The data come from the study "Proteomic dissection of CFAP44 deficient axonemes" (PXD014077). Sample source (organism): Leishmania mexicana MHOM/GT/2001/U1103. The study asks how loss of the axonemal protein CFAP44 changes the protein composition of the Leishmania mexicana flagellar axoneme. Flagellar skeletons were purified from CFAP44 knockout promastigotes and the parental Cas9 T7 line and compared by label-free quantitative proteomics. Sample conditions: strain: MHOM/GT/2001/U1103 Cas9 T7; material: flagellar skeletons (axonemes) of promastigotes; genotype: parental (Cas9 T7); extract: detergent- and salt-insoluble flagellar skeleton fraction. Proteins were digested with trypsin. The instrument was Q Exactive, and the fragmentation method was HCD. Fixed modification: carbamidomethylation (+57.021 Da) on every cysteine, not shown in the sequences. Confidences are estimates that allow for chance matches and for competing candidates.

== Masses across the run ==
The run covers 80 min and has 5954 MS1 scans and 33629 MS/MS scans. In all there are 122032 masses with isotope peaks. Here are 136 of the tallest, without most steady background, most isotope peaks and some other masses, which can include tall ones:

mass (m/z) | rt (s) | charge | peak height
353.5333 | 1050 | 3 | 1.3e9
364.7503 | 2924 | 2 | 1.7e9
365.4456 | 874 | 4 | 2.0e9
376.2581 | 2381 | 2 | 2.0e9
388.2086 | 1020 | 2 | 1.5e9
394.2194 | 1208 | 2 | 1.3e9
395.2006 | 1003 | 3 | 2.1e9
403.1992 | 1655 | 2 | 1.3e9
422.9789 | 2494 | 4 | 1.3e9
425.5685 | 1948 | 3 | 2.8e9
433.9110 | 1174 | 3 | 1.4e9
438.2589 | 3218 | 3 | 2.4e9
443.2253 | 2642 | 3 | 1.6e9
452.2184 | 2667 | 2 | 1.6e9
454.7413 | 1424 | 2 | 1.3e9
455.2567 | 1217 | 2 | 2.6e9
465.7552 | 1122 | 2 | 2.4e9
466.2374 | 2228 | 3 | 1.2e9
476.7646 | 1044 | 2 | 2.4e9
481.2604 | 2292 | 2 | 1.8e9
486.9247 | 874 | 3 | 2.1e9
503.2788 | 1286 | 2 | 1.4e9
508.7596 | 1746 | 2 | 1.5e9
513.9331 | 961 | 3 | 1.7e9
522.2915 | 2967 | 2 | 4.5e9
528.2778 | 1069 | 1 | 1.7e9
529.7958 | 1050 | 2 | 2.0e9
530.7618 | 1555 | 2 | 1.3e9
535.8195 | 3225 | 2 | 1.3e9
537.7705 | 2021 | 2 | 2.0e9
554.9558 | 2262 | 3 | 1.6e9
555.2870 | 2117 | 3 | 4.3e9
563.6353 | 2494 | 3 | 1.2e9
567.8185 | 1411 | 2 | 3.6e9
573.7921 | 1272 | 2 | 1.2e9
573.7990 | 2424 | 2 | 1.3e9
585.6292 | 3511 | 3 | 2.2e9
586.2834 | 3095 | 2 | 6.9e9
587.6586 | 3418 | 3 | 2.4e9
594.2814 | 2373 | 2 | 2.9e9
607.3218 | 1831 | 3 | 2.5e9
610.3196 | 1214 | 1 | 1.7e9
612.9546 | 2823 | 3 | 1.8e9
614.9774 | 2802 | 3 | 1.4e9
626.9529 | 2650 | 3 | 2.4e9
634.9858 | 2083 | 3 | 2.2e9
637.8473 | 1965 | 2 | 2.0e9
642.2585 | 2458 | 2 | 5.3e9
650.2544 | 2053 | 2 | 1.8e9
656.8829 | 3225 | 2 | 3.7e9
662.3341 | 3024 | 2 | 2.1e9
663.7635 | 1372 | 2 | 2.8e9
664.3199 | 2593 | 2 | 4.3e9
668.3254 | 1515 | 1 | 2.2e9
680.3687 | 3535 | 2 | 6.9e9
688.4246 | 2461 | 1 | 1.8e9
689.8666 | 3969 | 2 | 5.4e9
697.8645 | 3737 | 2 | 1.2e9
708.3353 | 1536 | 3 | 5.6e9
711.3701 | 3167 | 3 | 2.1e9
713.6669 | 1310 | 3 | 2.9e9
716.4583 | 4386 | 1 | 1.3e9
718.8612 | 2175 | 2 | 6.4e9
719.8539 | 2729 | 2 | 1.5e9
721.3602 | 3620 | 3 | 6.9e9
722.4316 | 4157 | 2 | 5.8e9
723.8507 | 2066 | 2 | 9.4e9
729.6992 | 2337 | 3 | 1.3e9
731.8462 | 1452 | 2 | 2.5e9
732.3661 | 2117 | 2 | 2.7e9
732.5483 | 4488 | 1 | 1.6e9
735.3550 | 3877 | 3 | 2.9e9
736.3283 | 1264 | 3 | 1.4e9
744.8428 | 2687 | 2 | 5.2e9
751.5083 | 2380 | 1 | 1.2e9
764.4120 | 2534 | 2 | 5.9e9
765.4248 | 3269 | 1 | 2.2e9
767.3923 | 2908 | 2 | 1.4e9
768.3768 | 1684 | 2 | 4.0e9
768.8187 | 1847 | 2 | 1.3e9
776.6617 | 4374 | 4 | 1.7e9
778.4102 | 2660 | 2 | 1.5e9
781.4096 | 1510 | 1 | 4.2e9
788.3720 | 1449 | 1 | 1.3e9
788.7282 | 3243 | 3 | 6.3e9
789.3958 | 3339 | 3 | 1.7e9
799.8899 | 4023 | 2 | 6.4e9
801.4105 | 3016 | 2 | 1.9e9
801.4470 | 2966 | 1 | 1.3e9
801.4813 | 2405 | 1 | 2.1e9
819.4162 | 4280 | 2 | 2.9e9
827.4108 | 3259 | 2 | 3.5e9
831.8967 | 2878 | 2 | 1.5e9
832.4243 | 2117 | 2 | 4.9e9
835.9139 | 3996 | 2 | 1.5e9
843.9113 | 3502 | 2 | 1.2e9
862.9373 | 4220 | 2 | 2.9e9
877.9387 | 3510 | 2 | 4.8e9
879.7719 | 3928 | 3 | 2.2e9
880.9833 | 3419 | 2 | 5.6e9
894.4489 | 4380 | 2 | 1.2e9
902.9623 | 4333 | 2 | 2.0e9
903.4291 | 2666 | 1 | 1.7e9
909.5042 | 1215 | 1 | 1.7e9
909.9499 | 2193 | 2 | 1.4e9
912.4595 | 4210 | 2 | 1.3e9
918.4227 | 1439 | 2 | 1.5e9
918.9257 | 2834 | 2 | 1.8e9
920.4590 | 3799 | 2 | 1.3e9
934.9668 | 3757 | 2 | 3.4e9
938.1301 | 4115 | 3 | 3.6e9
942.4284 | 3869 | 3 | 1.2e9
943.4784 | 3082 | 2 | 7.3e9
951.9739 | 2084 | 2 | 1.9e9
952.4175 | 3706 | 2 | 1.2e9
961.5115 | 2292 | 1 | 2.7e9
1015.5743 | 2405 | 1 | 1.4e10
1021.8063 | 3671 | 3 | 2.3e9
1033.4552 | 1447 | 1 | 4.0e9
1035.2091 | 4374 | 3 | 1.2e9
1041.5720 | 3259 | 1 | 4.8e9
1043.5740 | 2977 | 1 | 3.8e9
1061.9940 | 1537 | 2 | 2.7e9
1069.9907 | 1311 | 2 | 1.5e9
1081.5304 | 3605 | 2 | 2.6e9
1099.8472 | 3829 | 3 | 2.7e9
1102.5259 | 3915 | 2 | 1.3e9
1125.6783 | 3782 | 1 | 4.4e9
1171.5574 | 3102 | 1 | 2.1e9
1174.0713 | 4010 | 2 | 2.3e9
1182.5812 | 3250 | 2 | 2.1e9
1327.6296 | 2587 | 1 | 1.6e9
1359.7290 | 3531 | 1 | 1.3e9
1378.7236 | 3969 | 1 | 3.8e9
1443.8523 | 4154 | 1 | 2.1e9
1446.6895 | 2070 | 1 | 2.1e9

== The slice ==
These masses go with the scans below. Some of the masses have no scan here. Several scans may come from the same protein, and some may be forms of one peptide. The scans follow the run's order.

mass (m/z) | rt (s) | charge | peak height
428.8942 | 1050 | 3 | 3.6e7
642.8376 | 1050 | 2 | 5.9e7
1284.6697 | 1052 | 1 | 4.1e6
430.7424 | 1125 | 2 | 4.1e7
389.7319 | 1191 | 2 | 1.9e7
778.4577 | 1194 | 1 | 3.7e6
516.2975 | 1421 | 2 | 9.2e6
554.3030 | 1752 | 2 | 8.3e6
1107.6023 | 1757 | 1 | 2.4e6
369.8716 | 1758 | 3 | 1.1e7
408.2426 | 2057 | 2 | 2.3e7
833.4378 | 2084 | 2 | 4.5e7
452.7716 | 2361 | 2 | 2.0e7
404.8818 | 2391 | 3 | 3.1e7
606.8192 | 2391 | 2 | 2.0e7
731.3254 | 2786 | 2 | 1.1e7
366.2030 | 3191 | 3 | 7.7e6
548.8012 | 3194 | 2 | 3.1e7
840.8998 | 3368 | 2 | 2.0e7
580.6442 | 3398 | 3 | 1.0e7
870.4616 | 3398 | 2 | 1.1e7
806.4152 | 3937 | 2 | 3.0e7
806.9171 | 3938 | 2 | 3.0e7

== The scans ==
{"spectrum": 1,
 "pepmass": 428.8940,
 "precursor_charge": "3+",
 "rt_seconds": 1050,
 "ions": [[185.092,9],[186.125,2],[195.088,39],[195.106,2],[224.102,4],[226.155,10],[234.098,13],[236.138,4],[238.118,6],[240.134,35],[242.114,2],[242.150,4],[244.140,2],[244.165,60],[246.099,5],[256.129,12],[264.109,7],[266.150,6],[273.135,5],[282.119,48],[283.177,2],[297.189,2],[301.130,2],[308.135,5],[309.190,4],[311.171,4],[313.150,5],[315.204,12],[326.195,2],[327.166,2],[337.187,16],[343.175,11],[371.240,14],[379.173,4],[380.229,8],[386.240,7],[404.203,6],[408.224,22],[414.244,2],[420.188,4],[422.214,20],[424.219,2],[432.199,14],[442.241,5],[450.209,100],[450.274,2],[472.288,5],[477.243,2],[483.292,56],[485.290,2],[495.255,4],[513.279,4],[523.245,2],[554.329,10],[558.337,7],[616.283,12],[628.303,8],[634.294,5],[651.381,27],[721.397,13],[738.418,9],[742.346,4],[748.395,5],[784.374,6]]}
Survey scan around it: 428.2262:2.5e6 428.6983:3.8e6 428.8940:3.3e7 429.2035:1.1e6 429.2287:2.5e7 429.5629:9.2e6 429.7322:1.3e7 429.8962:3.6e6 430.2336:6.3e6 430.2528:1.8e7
Peak labels: 244.165 (y2 +PK), 315.204 (y3 +A), 386.240 (y4 +A), 483.292 (y5 +P), 242.150 (y5^2), 554.329 (y6 +A), 651.381 (y7 +P), 326.195 (y7^2), 738.418 (y8 +S), 195.088 (b2 +HG), 282.119 (b3 +S), 379.173 (b4 +P), 450.209 (b5 +A), 634.294 (b7 +PS), 226.155 (y2-18), 264.109 (b3-18), 432.199 (b5-18), 616.283 (b7-18), 784.374 (b9-18), 422.214 (a5), 185.092 (internal SP), 224.102 (internal GSP-18), 238.118 (internal SPA-18), 240.134 (internal APA), 242.114 (internal GSP), 256.129 (internal SPA), 266.150 (internal PAP), 311.171 (internal APAA), 313.150 (internal GSPA), 337.187 (internal PAPA), 408.224 (internal PAPAA)
Call: HGSPAPSPAPAAPK (confident, 99%)

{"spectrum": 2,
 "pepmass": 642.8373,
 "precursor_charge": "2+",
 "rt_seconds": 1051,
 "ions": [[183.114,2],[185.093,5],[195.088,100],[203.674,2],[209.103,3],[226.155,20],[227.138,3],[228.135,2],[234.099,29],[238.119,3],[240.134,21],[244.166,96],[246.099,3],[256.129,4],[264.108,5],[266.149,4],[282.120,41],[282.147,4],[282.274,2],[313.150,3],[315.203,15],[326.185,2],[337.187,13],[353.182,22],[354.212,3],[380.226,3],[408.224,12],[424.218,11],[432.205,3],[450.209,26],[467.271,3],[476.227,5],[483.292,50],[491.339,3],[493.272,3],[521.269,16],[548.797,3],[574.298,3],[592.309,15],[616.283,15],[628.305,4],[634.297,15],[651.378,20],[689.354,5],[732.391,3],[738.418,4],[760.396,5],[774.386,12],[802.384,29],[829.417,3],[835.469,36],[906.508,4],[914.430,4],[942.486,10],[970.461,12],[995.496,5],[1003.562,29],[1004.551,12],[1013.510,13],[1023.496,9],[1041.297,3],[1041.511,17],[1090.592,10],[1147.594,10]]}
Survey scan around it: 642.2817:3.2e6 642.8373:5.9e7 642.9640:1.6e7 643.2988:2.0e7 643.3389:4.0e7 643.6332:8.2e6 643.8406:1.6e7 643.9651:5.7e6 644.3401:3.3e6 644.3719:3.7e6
The same neutral mass as scan 1, at another charge and at about the same time. The peaks in common include scan 1's b3, b5, b7, y2, y3, y5, y7 and y8.
Peak labels: 244.166 (y2 +PK), 315.203 (y3 +A), 483.292 (y5 +PA), 651.378 (y7 +PA), 738.418 (y8 +S), 835.469 (y9 +P), 906.508 (y10 +A), 1003.562 (y11 +P), 1090.592 (y12 +S), 1147.594 (y13 +G), 195.088 (b2 +HG), 282.120 (b3 +S), 450.209 (b5 +PA), 634.297 (b7 +PS), 802.384 (b9 +PA), 970.461 (b11 +PA), 1041.511 (b12 +A), 226.155 (y2-18), 227.138 (y2-17), 493.272 (y11-18^2), 264.108 (b3-18), 432.205 (b5-18), 616.283 (b7-18), 1023.496 (b12-18), 774.386 (a9), 942.486 (a11), 1013.510 (a12), 185.093 (internal SP), 238.119 (internal SPA-18), 240.134 (internal APA), 256.129 (internal SPA), 266.149 (internal PAP), 282.147 (internal PSP), 313.150 (internal GSPA), 337.187 (internal PAPA), 353.182 (internal SPAP), 408.224 (internal PAPAA), 521.269 (internal PAPSPA)
Call: HGSPAPSPAPAAPK (confident, 99%)

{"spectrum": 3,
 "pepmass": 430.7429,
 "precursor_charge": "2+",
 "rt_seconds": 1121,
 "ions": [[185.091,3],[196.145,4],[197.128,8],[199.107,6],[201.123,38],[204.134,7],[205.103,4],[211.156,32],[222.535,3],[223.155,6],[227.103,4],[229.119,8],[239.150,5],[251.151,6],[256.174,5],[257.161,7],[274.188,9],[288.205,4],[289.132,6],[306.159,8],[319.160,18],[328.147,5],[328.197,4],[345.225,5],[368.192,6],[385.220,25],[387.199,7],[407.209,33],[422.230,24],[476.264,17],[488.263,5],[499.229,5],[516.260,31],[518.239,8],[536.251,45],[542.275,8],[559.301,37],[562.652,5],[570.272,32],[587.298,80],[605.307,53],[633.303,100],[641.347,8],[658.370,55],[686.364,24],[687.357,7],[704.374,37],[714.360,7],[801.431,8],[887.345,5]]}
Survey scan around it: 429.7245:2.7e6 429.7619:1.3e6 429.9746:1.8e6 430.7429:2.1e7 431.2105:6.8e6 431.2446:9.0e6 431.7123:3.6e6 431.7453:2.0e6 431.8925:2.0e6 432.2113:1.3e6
Peak labels: 274.188 (y2 +VR), 345.225 (y3 +A), 476.264 (y4 +M), 605.307 (y5 +E), 704.374 (y6 +V), 256.174 (b2 +RV), 385.220 (b3 +E), 516.260 (b4 +M), 587.298 (b5 +A), 686.364 (b6 +V), 257.161 (y2-17), 328.197 (y3-17), 239.150 (b2-17), 368.192 (b3-17), 499.229 (b4-17), 570.272 (b5-17), 488.263 (a4), 559.301 (a5), 658.370 (a6), 422.230 (prec-17^2), 201.123 (internal VE-28), 229.119 (internal VE)
Call: RVEMAVR (confident, 99%)

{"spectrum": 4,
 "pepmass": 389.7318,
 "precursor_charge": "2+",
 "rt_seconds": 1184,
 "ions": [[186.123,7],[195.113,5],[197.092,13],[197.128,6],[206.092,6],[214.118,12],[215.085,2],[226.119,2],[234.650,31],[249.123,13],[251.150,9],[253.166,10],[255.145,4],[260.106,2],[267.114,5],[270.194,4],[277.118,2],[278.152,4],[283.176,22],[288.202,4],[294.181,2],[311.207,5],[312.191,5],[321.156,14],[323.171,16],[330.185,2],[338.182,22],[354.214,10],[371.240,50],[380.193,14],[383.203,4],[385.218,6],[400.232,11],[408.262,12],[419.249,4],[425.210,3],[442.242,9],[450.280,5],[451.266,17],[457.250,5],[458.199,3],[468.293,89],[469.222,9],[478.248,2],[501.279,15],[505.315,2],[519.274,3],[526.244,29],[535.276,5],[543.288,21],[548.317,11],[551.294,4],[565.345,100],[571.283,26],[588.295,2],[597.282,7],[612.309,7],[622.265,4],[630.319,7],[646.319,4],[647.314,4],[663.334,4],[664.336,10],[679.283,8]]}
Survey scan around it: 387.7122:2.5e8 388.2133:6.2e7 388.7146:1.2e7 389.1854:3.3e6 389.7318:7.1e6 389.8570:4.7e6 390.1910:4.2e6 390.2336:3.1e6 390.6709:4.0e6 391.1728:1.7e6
Peak labels: 371.240 (y3 +PVR), 468.293 (y4 +P), 234.650 (y4^2), 565.345 (y5 +P), 283.176 (y5^2), 214.118 (b2 +VN), 354.214 (y3-17), 450.280 (y4-18), 451.266 (y4-17), 548.317 (y5-17), 197.092 (b2-17), 186.123 (a2), 195.113 (internal PP), 197.128 (internal PV), 294.181 (internal PPV)
Call: VNPPPVR (probable, 95%)
Probable second peptide in the scan: LRDGEAGMYR/3 at m/z 389.86, with 270.194 (b2), 338.182 (y2), 385.218 (b3), 442.242 (b4), 469.222 (y3), 526.244 (y4), 571.283 (b5), 597.282 (y5)

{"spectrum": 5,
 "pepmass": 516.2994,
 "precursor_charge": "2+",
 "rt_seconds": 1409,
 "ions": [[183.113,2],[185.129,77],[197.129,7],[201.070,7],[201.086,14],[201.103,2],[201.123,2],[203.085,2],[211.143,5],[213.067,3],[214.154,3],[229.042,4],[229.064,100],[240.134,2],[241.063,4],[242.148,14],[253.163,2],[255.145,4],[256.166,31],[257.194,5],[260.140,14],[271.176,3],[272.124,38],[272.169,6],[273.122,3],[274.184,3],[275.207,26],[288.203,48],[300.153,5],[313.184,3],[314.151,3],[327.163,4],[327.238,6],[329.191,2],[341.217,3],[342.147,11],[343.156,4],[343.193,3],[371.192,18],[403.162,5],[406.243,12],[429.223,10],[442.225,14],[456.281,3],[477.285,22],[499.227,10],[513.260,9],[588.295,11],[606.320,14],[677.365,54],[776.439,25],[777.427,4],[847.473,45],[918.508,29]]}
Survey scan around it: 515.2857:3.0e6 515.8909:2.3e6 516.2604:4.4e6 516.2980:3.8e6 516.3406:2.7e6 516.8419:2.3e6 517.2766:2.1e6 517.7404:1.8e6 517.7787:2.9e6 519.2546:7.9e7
Peak labels: 275.207 (y2 +KK), 477.285 (y4 +AM), 677.365 (y6 +AE), 776.439 (y7 +V), 847.473 (y8 +A), 918.508 (y9 +A), 185.129 (b2 +IA), 256.166 (b3 +A), 201.086 (internal AE), 203.085 (internal AM), 242.148 (internal AAV), 272.124 (internal AEA), 300.153 (internal VAE), 313.184 (internal AAVA), 371.192 (internal AVAE), 403.162 (internal AEAM)
Call: IAAVAEAMKK (confident, 99%)

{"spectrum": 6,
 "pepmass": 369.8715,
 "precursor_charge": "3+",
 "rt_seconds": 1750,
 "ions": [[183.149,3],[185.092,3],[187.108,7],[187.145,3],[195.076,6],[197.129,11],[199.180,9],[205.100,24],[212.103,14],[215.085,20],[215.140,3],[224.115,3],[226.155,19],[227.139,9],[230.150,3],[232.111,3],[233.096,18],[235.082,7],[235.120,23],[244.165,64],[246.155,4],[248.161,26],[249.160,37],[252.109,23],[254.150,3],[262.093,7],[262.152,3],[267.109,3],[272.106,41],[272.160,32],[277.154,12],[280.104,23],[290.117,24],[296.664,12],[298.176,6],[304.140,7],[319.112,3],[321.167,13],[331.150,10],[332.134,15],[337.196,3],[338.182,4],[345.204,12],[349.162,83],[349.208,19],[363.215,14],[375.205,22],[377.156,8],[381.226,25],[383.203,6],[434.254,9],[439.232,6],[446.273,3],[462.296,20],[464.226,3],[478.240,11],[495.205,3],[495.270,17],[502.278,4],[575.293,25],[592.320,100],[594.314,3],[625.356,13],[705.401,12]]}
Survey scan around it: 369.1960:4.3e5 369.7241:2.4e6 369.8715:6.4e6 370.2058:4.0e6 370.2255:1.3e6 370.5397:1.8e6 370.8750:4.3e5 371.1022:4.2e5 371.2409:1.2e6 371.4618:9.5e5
Peak labels: 244.165 (y2 +PK), 381.226 (y3 +H), 495.270 (y4 +N), 592.320 (y5 +P), 296.664 (y5^2), 705.401 (y6 +I), 233.096 (b2 +MT), 290.117 (b3 +G), 226.155 (y2-18), 227.139 (y2-17), 363.215 (y3-18), 478.240 (y4-17), 575.293 (y5-17), 215.085 (b2-18), 272.106 (b3-18), 205.100 (a2), 212.103 (internal PN), 224.115 (internal NH-28), 235.120 (internal HP), 252.109 (internal NH), 254.150 (internal TGL-18), 272.160 (internal TGL), 349.162 (internal PNH)
Call: MTGLIPNHPK (confident, 99%)

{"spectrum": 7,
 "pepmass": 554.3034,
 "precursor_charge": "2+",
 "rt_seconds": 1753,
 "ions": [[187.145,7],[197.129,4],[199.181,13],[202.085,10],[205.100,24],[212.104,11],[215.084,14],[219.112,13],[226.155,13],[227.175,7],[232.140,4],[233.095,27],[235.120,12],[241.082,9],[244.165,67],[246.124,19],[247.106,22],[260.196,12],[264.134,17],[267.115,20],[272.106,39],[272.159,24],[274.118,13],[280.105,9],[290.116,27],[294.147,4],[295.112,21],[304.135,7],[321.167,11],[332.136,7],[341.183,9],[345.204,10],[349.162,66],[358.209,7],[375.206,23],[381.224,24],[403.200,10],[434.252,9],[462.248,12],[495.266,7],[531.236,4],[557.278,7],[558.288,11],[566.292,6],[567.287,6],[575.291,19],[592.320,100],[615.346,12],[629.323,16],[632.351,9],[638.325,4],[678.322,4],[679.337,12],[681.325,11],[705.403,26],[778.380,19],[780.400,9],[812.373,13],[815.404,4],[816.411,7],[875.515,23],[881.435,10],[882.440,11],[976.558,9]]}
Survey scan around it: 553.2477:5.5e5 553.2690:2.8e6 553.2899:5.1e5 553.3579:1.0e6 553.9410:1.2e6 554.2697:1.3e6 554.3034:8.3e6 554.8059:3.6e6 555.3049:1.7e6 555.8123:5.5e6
Same neutral mass as scan 6, in a different charge state and at about the same time. The peaks in common include scan 6's b2, b3, y2, y3, y4, y5 and y6.
Peak labels: 244.165 (y2 +PK), 381.224 (y3 +H), 495.266 (y4 +N), 592.320 (y5 +P), 705.403 (y6 +I), 875.515 (y8 +GL), 976.558 (y9 +T), 233.095 (b2 +MT), 290.116 (b3 +G), 403.200 (b4 +L), 226.155 (y2-18), 575.291 (y5-17), 215.084 (b2-18), 272.106 (b3-18), 205.100 (a2), 375.206 (a4), 199.181 (internal LI-28), 212.104 (internal PN), 227.175 (internal LI), 235.120 (internal HP), 272.159 (internal TGL), 349.162 (internal PNH), 462.248 (internal IPNH)
Call: MTGLIPNHPK (confident, 99%)
Probable second peptide in the scan: QYWAAENPK/2 at m/z 553.77, with 358.209 (y3), 558.288 (y5), 629.323 (y6), 815.404 (y7)

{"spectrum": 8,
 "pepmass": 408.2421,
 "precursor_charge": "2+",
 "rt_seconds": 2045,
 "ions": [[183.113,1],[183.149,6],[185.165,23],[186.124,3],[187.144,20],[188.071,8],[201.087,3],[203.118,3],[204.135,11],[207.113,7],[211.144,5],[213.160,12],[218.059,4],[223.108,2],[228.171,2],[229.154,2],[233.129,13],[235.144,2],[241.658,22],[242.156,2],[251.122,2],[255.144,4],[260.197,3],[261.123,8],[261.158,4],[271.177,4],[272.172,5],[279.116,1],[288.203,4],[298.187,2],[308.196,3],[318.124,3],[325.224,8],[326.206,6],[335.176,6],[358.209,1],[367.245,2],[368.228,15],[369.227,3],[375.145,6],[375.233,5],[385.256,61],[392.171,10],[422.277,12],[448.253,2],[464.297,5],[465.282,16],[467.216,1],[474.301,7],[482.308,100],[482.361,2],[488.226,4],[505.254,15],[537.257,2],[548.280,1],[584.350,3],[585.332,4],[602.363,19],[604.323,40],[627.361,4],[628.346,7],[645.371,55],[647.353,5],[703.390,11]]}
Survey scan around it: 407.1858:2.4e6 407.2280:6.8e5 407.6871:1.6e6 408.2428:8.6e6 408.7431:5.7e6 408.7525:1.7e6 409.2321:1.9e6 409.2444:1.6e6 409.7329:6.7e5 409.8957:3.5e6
Peak labels: 288.203 (y2 +LR), 385.256 (y3 +P), 482.308 (y4 +P), 241.658 (y4^2), 645.371 (y5 +Y), 271.177 (y2-17), 367.245 (y3-18), 368.228 (y3-17), 464.297 (y4-18), 465.282 (y4-17), 628.346 (y5-17), 183.149 (internal PL-28), 211.144 (internal PL), 233.129 (internal YP-28), 261.123 (internal YP), 308.196 (internal PPL)
Call: AVYPPLR (probable, 85%)

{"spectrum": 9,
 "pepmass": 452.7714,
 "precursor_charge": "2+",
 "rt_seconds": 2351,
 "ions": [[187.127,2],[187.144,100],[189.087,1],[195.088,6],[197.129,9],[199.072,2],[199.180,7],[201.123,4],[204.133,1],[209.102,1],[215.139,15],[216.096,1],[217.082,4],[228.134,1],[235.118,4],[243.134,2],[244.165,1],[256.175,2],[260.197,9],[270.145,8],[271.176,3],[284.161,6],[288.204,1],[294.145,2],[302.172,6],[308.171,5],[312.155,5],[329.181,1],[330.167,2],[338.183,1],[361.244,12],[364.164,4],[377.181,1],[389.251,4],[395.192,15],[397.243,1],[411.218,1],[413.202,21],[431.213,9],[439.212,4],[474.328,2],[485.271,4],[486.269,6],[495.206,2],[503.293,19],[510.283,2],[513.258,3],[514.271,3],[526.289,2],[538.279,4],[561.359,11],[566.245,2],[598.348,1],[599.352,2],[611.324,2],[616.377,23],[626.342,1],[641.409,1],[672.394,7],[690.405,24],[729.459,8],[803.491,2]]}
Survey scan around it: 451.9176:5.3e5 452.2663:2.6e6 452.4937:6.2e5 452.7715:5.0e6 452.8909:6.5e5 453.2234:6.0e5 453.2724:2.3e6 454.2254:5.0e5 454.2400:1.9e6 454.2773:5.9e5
Peak labels: 260.197 (y2 +IK), 361.244 (y3 +T), 474.328 (y4 +L), 561.359 (y5 +S), 690.405 (y6 +E), 803.491 (y7 +L), 215.139 (b2 +TL), 431.213 (b4 +ES), 672.394 (y6-18), 197.129 (b2-18), 413.202 (b4-18), 526.289 (b5-18), 187.144 (a2), 189.087 (internal ES-28), 199.072 (internal ES-18), 201.123 (internal SL), 217.082 (internal ES), 243.134 (internal LE), 284.161 (internal SLT-18), 302.172 (internal SLT), 312.155 (internal LES-18), 330.167 (internal LES)
Call: TLESLTIK (confident, 99%)
Probable second peptide in the scan: HGIMVVGPAMCGK/3 at m/z 452.89, with 195.088 (b2), 204.133 (y2), 308.171 (b3), 364.164 (y3), 439.212 (b4), 495.206 (y4), 538.279 (b5), 566.245 (y5)

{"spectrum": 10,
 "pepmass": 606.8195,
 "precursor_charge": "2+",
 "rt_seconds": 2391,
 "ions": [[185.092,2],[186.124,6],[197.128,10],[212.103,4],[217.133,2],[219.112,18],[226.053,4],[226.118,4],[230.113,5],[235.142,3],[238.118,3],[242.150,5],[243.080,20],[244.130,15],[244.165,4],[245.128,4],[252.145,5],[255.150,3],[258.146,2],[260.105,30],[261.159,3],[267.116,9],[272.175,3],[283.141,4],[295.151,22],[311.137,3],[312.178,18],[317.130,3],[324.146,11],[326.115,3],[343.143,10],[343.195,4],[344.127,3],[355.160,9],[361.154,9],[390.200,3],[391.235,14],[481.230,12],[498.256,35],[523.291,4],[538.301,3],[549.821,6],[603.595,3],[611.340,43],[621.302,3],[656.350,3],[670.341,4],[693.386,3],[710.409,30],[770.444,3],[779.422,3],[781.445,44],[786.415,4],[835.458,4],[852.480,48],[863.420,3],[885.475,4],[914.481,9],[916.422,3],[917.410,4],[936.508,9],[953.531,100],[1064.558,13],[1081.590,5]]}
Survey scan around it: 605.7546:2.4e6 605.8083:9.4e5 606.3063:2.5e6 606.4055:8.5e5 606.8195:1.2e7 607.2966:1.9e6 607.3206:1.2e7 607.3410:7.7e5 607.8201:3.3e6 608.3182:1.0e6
Peak labels: 312.178 (y2 +HR), 498.256 (y3 +W), 611.340 (y4 +L), 710.409 (y5 +V), 781.445 (y6 +A), 852.480 (y7 +A), 953.531 (y8 +T), 1081.590 (y9 +Q), 260.105 (b2 +MQ), 361.154 (b3 +T), 295.151 (y2-17), 481.230 (y3-17), 693.386 (y5-17), 835.458 (y7-17), 936.508 (y8-17), 1064.558 (y9-17), 243.080 (b2-17), 343.143 (b3-18), 344.127 (b3-17), 212.103 (internal QT-18), 226.118 (internal TAA-18), 230.113 (internal QT), 242.150 (internal AAV), 244.130 (internal TAA), 324.146 (internal WH), 343.195 (internal TAAV)
Call: MQTAAVLWHR (confident, 99%)

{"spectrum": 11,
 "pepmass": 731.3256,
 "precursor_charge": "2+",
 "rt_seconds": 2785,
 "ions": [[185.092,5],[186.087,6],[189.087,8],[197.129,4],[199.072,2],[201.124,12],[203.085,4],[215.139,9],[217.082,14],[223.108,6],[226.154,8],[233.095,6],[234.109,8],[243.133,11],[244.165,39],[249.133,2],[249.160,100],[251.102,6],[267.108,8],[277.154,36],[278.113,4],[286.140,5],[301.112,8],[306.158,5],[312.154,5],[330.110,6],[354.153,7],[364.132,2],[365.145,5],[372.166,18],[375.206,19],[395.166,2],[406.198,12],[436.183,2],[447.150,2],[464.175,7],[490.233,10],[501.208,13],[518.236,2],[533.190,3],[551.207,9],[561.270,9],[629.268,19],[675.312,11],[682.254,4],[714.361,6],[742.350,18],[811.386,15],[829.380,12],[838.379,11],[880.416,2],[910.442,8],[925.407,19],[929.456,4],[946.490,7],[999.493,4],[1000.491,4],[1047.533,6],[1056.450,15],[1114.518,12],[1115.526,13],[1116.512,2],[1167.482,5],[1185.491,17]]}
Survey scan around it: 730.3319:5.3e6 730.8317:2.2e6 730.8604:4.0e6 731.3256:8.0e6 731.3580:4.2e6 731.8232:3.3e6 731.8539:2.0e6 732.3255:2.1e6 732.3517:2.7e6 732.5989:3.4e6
Peak labels: 244.165 (y2 +PK), 375.206 (y3 +M), 490.233 (y4 +D), 561.270 (y5 +A), 675.312 (y6 +N), 838.379 (y7 +Y), 925.407 (y8 +S), 1056.450 (y9 +M), 1185.491 (y10 +E), 277.154 (b2 +YL), 406.198 (b3 +E), 226.154 (y2-18), 1167.482 (y10-18), 249.160 (a2), 186.087 (internal NA), 215.139 (internal LE-28), 223.108 (internal SY-28), 243.133 (internal LE), 251.102 (internal SY), 278.113 (internal YN), 301.112 (internal NAD), 365.145 (internal SYN), 436.183 (internal SYNA), 464.175 (internal YNAD)
Call: YLEMSYNADMPK (confident, 99%)

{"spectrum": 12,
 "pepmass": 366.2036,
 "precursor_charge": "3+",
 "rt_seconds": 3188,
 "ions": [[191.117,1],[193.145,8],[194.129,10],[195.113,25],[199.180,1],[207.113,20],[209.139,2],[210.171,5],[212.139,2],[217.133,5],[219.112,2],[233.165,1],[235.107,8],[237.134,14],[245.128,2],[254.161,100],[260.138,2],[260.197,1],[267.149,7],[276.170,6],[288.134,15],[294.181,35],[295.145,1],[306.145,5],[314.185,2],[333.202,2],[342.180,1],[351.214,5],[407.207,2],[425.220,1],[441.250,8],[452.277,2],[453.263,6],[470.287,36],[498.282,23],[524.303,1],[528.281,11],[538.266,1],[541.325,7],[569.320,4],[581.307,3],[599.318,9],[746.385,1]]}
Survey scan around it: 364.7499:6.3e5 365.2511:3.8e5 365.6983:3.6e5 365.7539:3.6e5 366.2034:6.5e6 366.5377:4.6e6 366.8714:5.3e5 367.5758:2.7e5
Peak labels: 294.181 (y2 +FK), 441.250 (y3 +F), 528.281 (y4 +S), 599.318 (y5 +A), 746.385 (y6 +F), 254.161 (b2 +RP), 351.214 (b3 +P), 498.282 (b4 +F), 569.320 (b5 +A), 276.170 (y2-18), 581.307 (y5-18), 237.134 (b2-17), 333.202 (b3-18), 470.287 (a4), 541.325 (a5), 191.117 (internal FA-28), 195.113 (internal PP), 207.113 (internal SF-28), 217.133 (internal PF-28), 219.112 (internal FA), 235.107 (internal SF), 245.128 (internal PF), 267.149 (internal FF-28), 288.134 (internal FAS-18), 295.145 (internal FF), 306.145 (internal FAS), 342.180 (internal PPF)
Call: RPPFASFFK (confident, 99%)

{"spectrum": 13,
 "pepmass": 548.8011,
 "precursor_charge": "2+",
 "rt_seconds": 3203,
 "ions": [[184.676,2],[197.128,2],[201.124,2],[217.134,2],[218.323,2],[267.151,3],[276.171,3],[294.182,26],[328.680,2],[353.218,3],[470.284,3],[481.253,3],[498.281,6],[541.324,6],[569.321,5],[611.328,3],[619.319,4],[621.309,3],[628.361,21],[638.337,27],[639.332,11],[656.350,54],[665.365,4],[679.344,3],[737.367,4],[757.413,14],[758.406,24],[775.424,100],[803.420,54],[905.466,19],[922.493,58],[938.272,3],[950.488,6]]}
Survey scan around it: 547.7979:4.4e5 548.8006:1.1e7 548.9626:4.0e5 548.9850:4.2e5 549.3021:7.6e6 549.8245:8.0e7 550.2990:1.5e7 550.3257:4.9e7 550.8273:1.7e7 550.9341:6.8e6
Same neutral mass as scan 12, in a different charge state and at about the same time. Recurring here: that scan's b4, b5 and y2.
Peak labels: 294.182 (y2 +FK), 498.281 (b4), 569.321 (b5 +A), 656.350 (b6 +S), 328.680 (b6^2), 803.420 (b7 +F), 950.488 (b8 +F), 276.171 (y2-18), 922.493 (y8-18), 481.253 (b4-17), 638.337 (b6-18), 639.332 (b6-17), 470.284 (a4), 541.324 (a5), 628.361 (a6), 775.424 (a7)
Call: RPPFASFFK (confident, 99%)

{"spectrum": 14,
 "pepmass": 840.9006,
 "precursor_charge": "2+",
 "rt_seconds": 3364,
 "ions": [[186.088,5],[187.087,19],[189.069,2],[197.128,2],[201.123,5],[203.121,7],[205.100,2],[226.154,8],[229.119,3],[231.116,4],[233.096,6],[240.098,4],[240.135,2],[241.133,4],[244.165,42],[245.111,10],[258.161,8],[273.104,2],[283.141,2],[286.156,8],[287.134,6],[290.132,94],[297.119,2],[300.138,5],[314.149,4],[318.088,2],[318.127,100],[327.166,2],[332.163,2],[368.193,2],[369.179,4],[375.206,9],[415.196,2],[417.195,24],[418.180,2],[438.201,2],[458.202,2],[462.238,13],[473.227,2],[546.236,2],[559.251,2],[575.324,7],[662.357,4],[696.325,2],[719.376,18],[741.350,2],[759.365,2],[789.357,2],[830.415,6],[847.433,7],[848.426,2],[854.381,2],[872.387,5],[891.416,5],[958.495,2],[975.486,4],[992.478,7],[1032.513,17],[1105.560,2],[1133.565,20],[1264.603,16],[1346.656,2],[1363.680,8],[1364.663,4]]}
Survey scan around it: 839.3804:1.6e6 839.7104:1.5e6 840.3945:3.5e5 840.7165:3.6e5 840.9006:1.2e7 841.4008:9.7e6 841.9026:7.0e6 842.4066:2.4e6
Peak labels: 244.165 (y2 +PK), 375.206 (y3 +M), 462.238 (y4 +S), 575.324 (y5 +L), 662.357 (y6 +S), 719.376 (y7 +G), 847.433 (y8 +Q), 975.486 (y9 +Q), 1032.513 (y10 +G), 1133.565 (y11 +T), 1264.603 (y12 +M), 1363.680 (y13 +V), 318.127 (b2 +MW), 417.195 (b3 +V), 226.154 (y2-18), 830.415 (y8-17), 1346.656 (y13-17), 290.132 (a2), 186.088 (internal GQ), 201.123 (internal SL), 203.121 (internal VM-28), 205.100 (internal MT-28), 231.116 (internal VM), 233.096 (internal MT), 258.161 (internal WV-28), 286.156 (internal WV), 287.134 (internal TGQ), 332.163 (internal VMT), 415.196 (internal TGQQ)
Call: MWVMTGQQGSLSMPK (confident, 99%)

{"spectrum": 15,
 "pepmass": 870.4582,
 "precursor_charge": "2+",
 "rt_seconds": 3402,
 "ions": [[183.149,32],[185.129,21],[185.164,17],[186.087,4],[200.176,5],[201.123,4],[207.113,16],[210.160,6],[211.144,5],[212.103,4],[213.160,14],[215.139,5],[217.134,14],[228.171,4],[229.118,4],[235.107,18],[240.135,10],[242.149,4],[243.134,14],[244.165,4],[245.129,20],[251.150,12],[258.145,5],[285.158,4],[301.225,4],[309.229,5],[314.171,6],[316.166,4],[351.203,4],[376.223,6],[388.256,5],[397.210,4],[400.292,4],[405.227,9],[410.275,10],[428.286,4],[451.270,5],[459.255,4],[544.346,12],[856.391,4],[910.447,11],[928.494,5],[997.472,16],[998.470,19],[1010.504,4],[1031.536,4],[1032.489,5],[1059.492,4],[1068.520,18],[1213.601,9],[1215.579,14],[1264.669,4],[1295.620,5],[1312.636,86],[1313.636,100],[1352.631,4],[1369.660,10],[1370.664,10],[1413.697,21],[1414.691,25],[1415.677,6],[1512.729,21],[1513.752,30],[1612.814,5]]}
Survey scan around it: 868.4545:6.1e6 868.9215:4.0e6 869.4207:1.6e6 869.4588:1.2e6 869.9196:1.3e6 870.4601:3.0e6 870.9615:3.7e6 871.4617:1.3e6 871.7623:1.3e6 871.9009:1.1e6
Peak labels: 405.227 (y3 +VMR), 910.447 (y7), 997.472 (y8 +S), 1068.520 (y9 +A), 1215.579 (y10 +F), 1312.636 (y11 +P), 1413.697 (y12 +T), 1512.729 (y13 +V), 228.171 (b2 +KV), 428.286 (b4 +VT), 1295.620 (y11-17), 210.160 (b2-18), 211.144 (b2-17), 309.229 (b3-18), 410.275 (b4-18), 200.176 (a2), 400.292 (a4), 316.166 (internal PFA), 998.470 (y8 13C), 1313.636 (y11 13C), 1414.691 (y12 13C)
Call: KVVTPFASFQTEVMR (confident, 99%)

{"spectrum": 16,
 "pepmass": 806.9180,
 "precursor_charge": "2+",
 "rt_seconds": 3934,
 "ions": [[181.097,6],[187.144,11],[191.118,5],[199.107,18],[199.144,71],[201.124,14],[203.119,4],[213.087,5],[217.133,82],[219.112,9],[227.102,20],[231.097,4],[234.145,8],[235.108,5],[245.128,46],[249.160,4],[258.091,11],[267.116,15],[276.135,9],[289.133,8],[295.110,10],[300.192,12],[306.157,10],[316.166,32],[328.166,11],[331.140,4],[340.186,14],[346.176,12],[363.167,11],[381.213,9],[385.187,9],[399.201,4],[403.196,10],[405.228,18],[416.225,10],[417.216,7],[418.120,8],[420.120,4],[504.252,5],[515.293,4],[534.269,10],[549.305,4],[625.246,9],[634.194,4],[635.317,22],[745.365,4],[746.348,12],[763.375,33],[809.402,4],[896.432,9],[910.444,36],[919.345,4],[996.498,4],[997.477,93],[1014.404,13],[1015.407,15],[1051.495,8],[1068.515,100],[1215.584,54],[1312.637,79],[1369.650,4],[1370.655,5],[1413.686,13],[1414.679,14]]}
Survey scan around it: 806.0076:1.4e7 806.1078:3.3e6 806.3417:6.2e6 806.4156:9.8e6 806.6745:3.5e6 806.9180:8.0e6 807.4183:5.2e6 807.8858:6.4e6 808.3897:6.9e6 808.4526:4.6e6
Peak labels: 306.157 (y2 +MR), 405.228 (y3 +V), 534.269 (y4 +E), 635.317 (y5 +T), 763.375 (y6 +Q), 910.444 (y7 +F), 997.477 (y8 +S), 1068.515 (y9 +A), 1215.584 (y10 +F), 1312.637 (y11 +P), 1413.686 (y12 +T), 199.144 (b2 +VV), 300.192 (b3 +T), 289.133 (y2-17), 745.365 (y6-18), 746.348 (y6-17), 1051.495 (y9-17), 181.097 (internal TP-18), 191.118 (internal FA-28), 199.107 (internal TP), 201.124 (internal VT), 213.087 (internal TE-18), 217.133 (internal PF-28), 219.112 (internal FA), 231.097 (internal TE), 235.108 (internal SF), 245.128 (internal PF), 276.135 (internal FQ), 316.166 (internal PFA), 328.166 (internal TPF-18), 346.176 (internal TPF), 363.167 (internal SFQ), 403.196 (internal PFAS), 417.216 (internal TPFA), 1414.679 (y12 13C)
Call: VVTPFASFQTEVMR as its M+1 isotope (confident, 99%)

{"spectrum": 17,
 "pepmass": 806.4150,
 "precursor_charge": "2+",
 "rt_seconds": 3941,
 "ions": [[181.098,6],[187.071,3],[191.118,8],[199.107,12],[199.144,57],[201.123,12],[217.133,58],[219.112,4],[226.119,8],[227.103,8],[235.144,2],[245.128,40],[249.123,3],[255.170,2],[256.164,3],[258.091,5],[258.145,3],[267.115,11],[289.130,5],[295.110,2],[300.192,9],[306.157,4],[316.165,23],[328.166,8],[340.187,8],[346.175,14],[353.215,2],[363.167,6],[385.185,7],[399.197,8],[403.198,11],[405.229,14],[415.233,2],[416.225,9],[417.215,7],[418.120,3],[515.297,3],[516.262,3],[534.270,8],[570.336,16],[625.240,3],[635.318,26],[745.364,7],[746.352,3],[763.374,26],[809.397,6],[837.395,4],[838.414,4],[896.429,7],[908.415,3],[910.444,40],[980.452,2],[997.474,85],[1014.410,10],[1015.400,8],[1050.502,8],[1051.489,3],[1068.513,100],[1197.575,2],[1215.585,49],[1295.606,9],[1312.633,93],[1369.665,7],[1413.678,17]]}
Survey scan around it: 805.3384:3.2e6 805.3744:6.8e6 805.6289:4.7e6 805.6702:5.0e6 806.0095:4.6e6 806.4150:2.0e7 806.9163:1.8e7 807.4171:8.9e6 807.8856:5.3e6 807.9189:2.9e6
Against scan 15, the neutral mass is about 128.09 Da lighter. Recurring here: scan 15's y3, y7, y8, y9, y10, y11 and y12. Moved by the same mass: that scan's b4 to 300.192 (b3 here).
Peak labels: 306.157 (y2 +MR), 405.229 (y3 +V), 534.270 (y4 +E), 635.318 (y5 +T), 763.374 (y6 +Q), 910.444 (y7 +F), 997.474 (y8 +S), 1068.513 (y9 +A), 1215.585 (y10 +F), 1312.633 (y11 +P), 1413.678 (y12 +T), 199.144 (b2 +VV), 300.192 (b3 +T), 289.130 (y2-17), 516.262 (y4-18), 745.364 (y6-18), 746.352 (y6-17), 980.452 (y8-17), 1050.502 (y9-18), 1051.489 (y9-17), 1197.575 (y10-18), 1295.606 (y11-17), 181.098 (internal TP-18), 191.118 (internal FA-28), 199.107 (internal TP), 201.123 (internal VT), 217.133 (internal PF-28), 219.112 (internal FA), 245.128 (internal PF), 316.165 (internal PFA), 328.166 (internal TPF-18), 346.175 (internal TPF), 363.167 (internal SFQ), 403.198 (internal PFAS), 417.215 (internal TPFA)
Call: VVTPFASFQTEVMR (confident, 99%)

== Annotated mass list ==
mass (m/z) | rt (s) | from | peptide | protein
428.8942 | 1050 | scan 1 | HGSPAPSPAPAAPK | Mkiaa0324 protein-like protein (E9AU16)
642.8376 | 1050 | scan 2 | HGSPAPSPAPAAPK | Mkiaa0324 protein-like protein (E9AU16)
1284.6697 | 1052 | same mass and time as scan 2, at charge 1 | HGSPAPSPAPAAPK | Mkiaa0324 protein-like protein (E9AU16)
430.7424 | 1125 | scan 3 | RVEMAVR | Mkiaa0324 protein-like protein (E9AU16)
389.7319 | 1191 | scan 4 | VNPPPVR | Mkiaa0324 protein-like protein (E9AU16)
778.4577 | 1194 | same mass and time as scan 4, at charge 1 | VNPPPVR | Mkiaa0324 protein-like protein (E9AU16)
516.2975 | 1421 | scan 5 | IAAVAEAMKK | Mkiaa0324 protein-like protein (E9AU16)
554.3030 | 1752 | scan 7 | MTGLIPNHPK | Mkiaa0324 protein-like protein (E9AU16)
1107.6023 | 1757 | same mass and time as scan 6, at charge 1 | MTGLIPNHPK | Mkiaa0324 protein-like protein (E9AU16)
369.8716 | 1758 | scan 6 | MTGLIPNHPK | Mkiaa0324 protein-like protein (E9AU16)
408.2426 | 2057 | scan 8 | AVYPPLR | Mkiaa0324 protein-like protein (E9AU16)
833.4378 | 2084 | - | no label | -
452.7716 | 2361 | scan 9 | TLESLTIK | Mkiaa0324 protein-like protein (E9AU16)
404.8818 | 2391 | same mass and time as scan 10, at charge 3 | MQTAAVLWHR | Mkiaa0324 protein-like protein (E9AU16)
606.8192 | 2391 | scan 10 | MQTAAVLWHR | Mkiaa0324 protein-like protein (E9AU16)
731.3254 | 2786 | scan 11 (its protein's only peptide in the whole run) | YLEMSYNADMPK | Dynein light chain (E9AKB1) (rests on one peptide)
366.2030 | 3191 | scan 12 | RPPFASFFK | Mkiaa0324 protein-like protein (E9AU16)
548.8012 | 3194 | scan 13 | RPPFASFFK | Mkiaa0324 protein-like protein (E9AU16)
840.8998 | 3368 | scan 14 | MWVMTGQQGSLSMPK | Mkiaa0324 protein-like protein (E9AU16)
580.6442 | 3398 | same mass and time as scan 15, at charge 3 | KVVTPFASFQTEVMR | Mkiaa0324 protein-like protein (E9AU16)
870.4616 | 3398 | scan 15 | KVVTPFASFQTEVMR | Mkiaa0324 protein-like protein (E9AU16)
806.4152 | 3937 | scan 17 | VVTPFASFQTEVMR | Mkiaa0324 protein-like protein (E9AU16)
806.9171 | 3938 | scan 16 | VVTPFASFQTEVMR as its M+1 isotope | Mkiaa0324 protein-like protein (E9AU16)

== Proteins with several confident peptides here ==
- Scans 1, 2, 3, 4, 5, 6, 7, 8, 9, 10, 12, 13, 14, 15, 16 and 17: 12 peptides of Mkiaa0324 protein-like protein (LMXM_36_5820, E9AU16). These scans cover residues 13-28, 36-45, 118-132, 149-170, 345-354, 395-401, 412-433 and 491-500 of its 500 residues.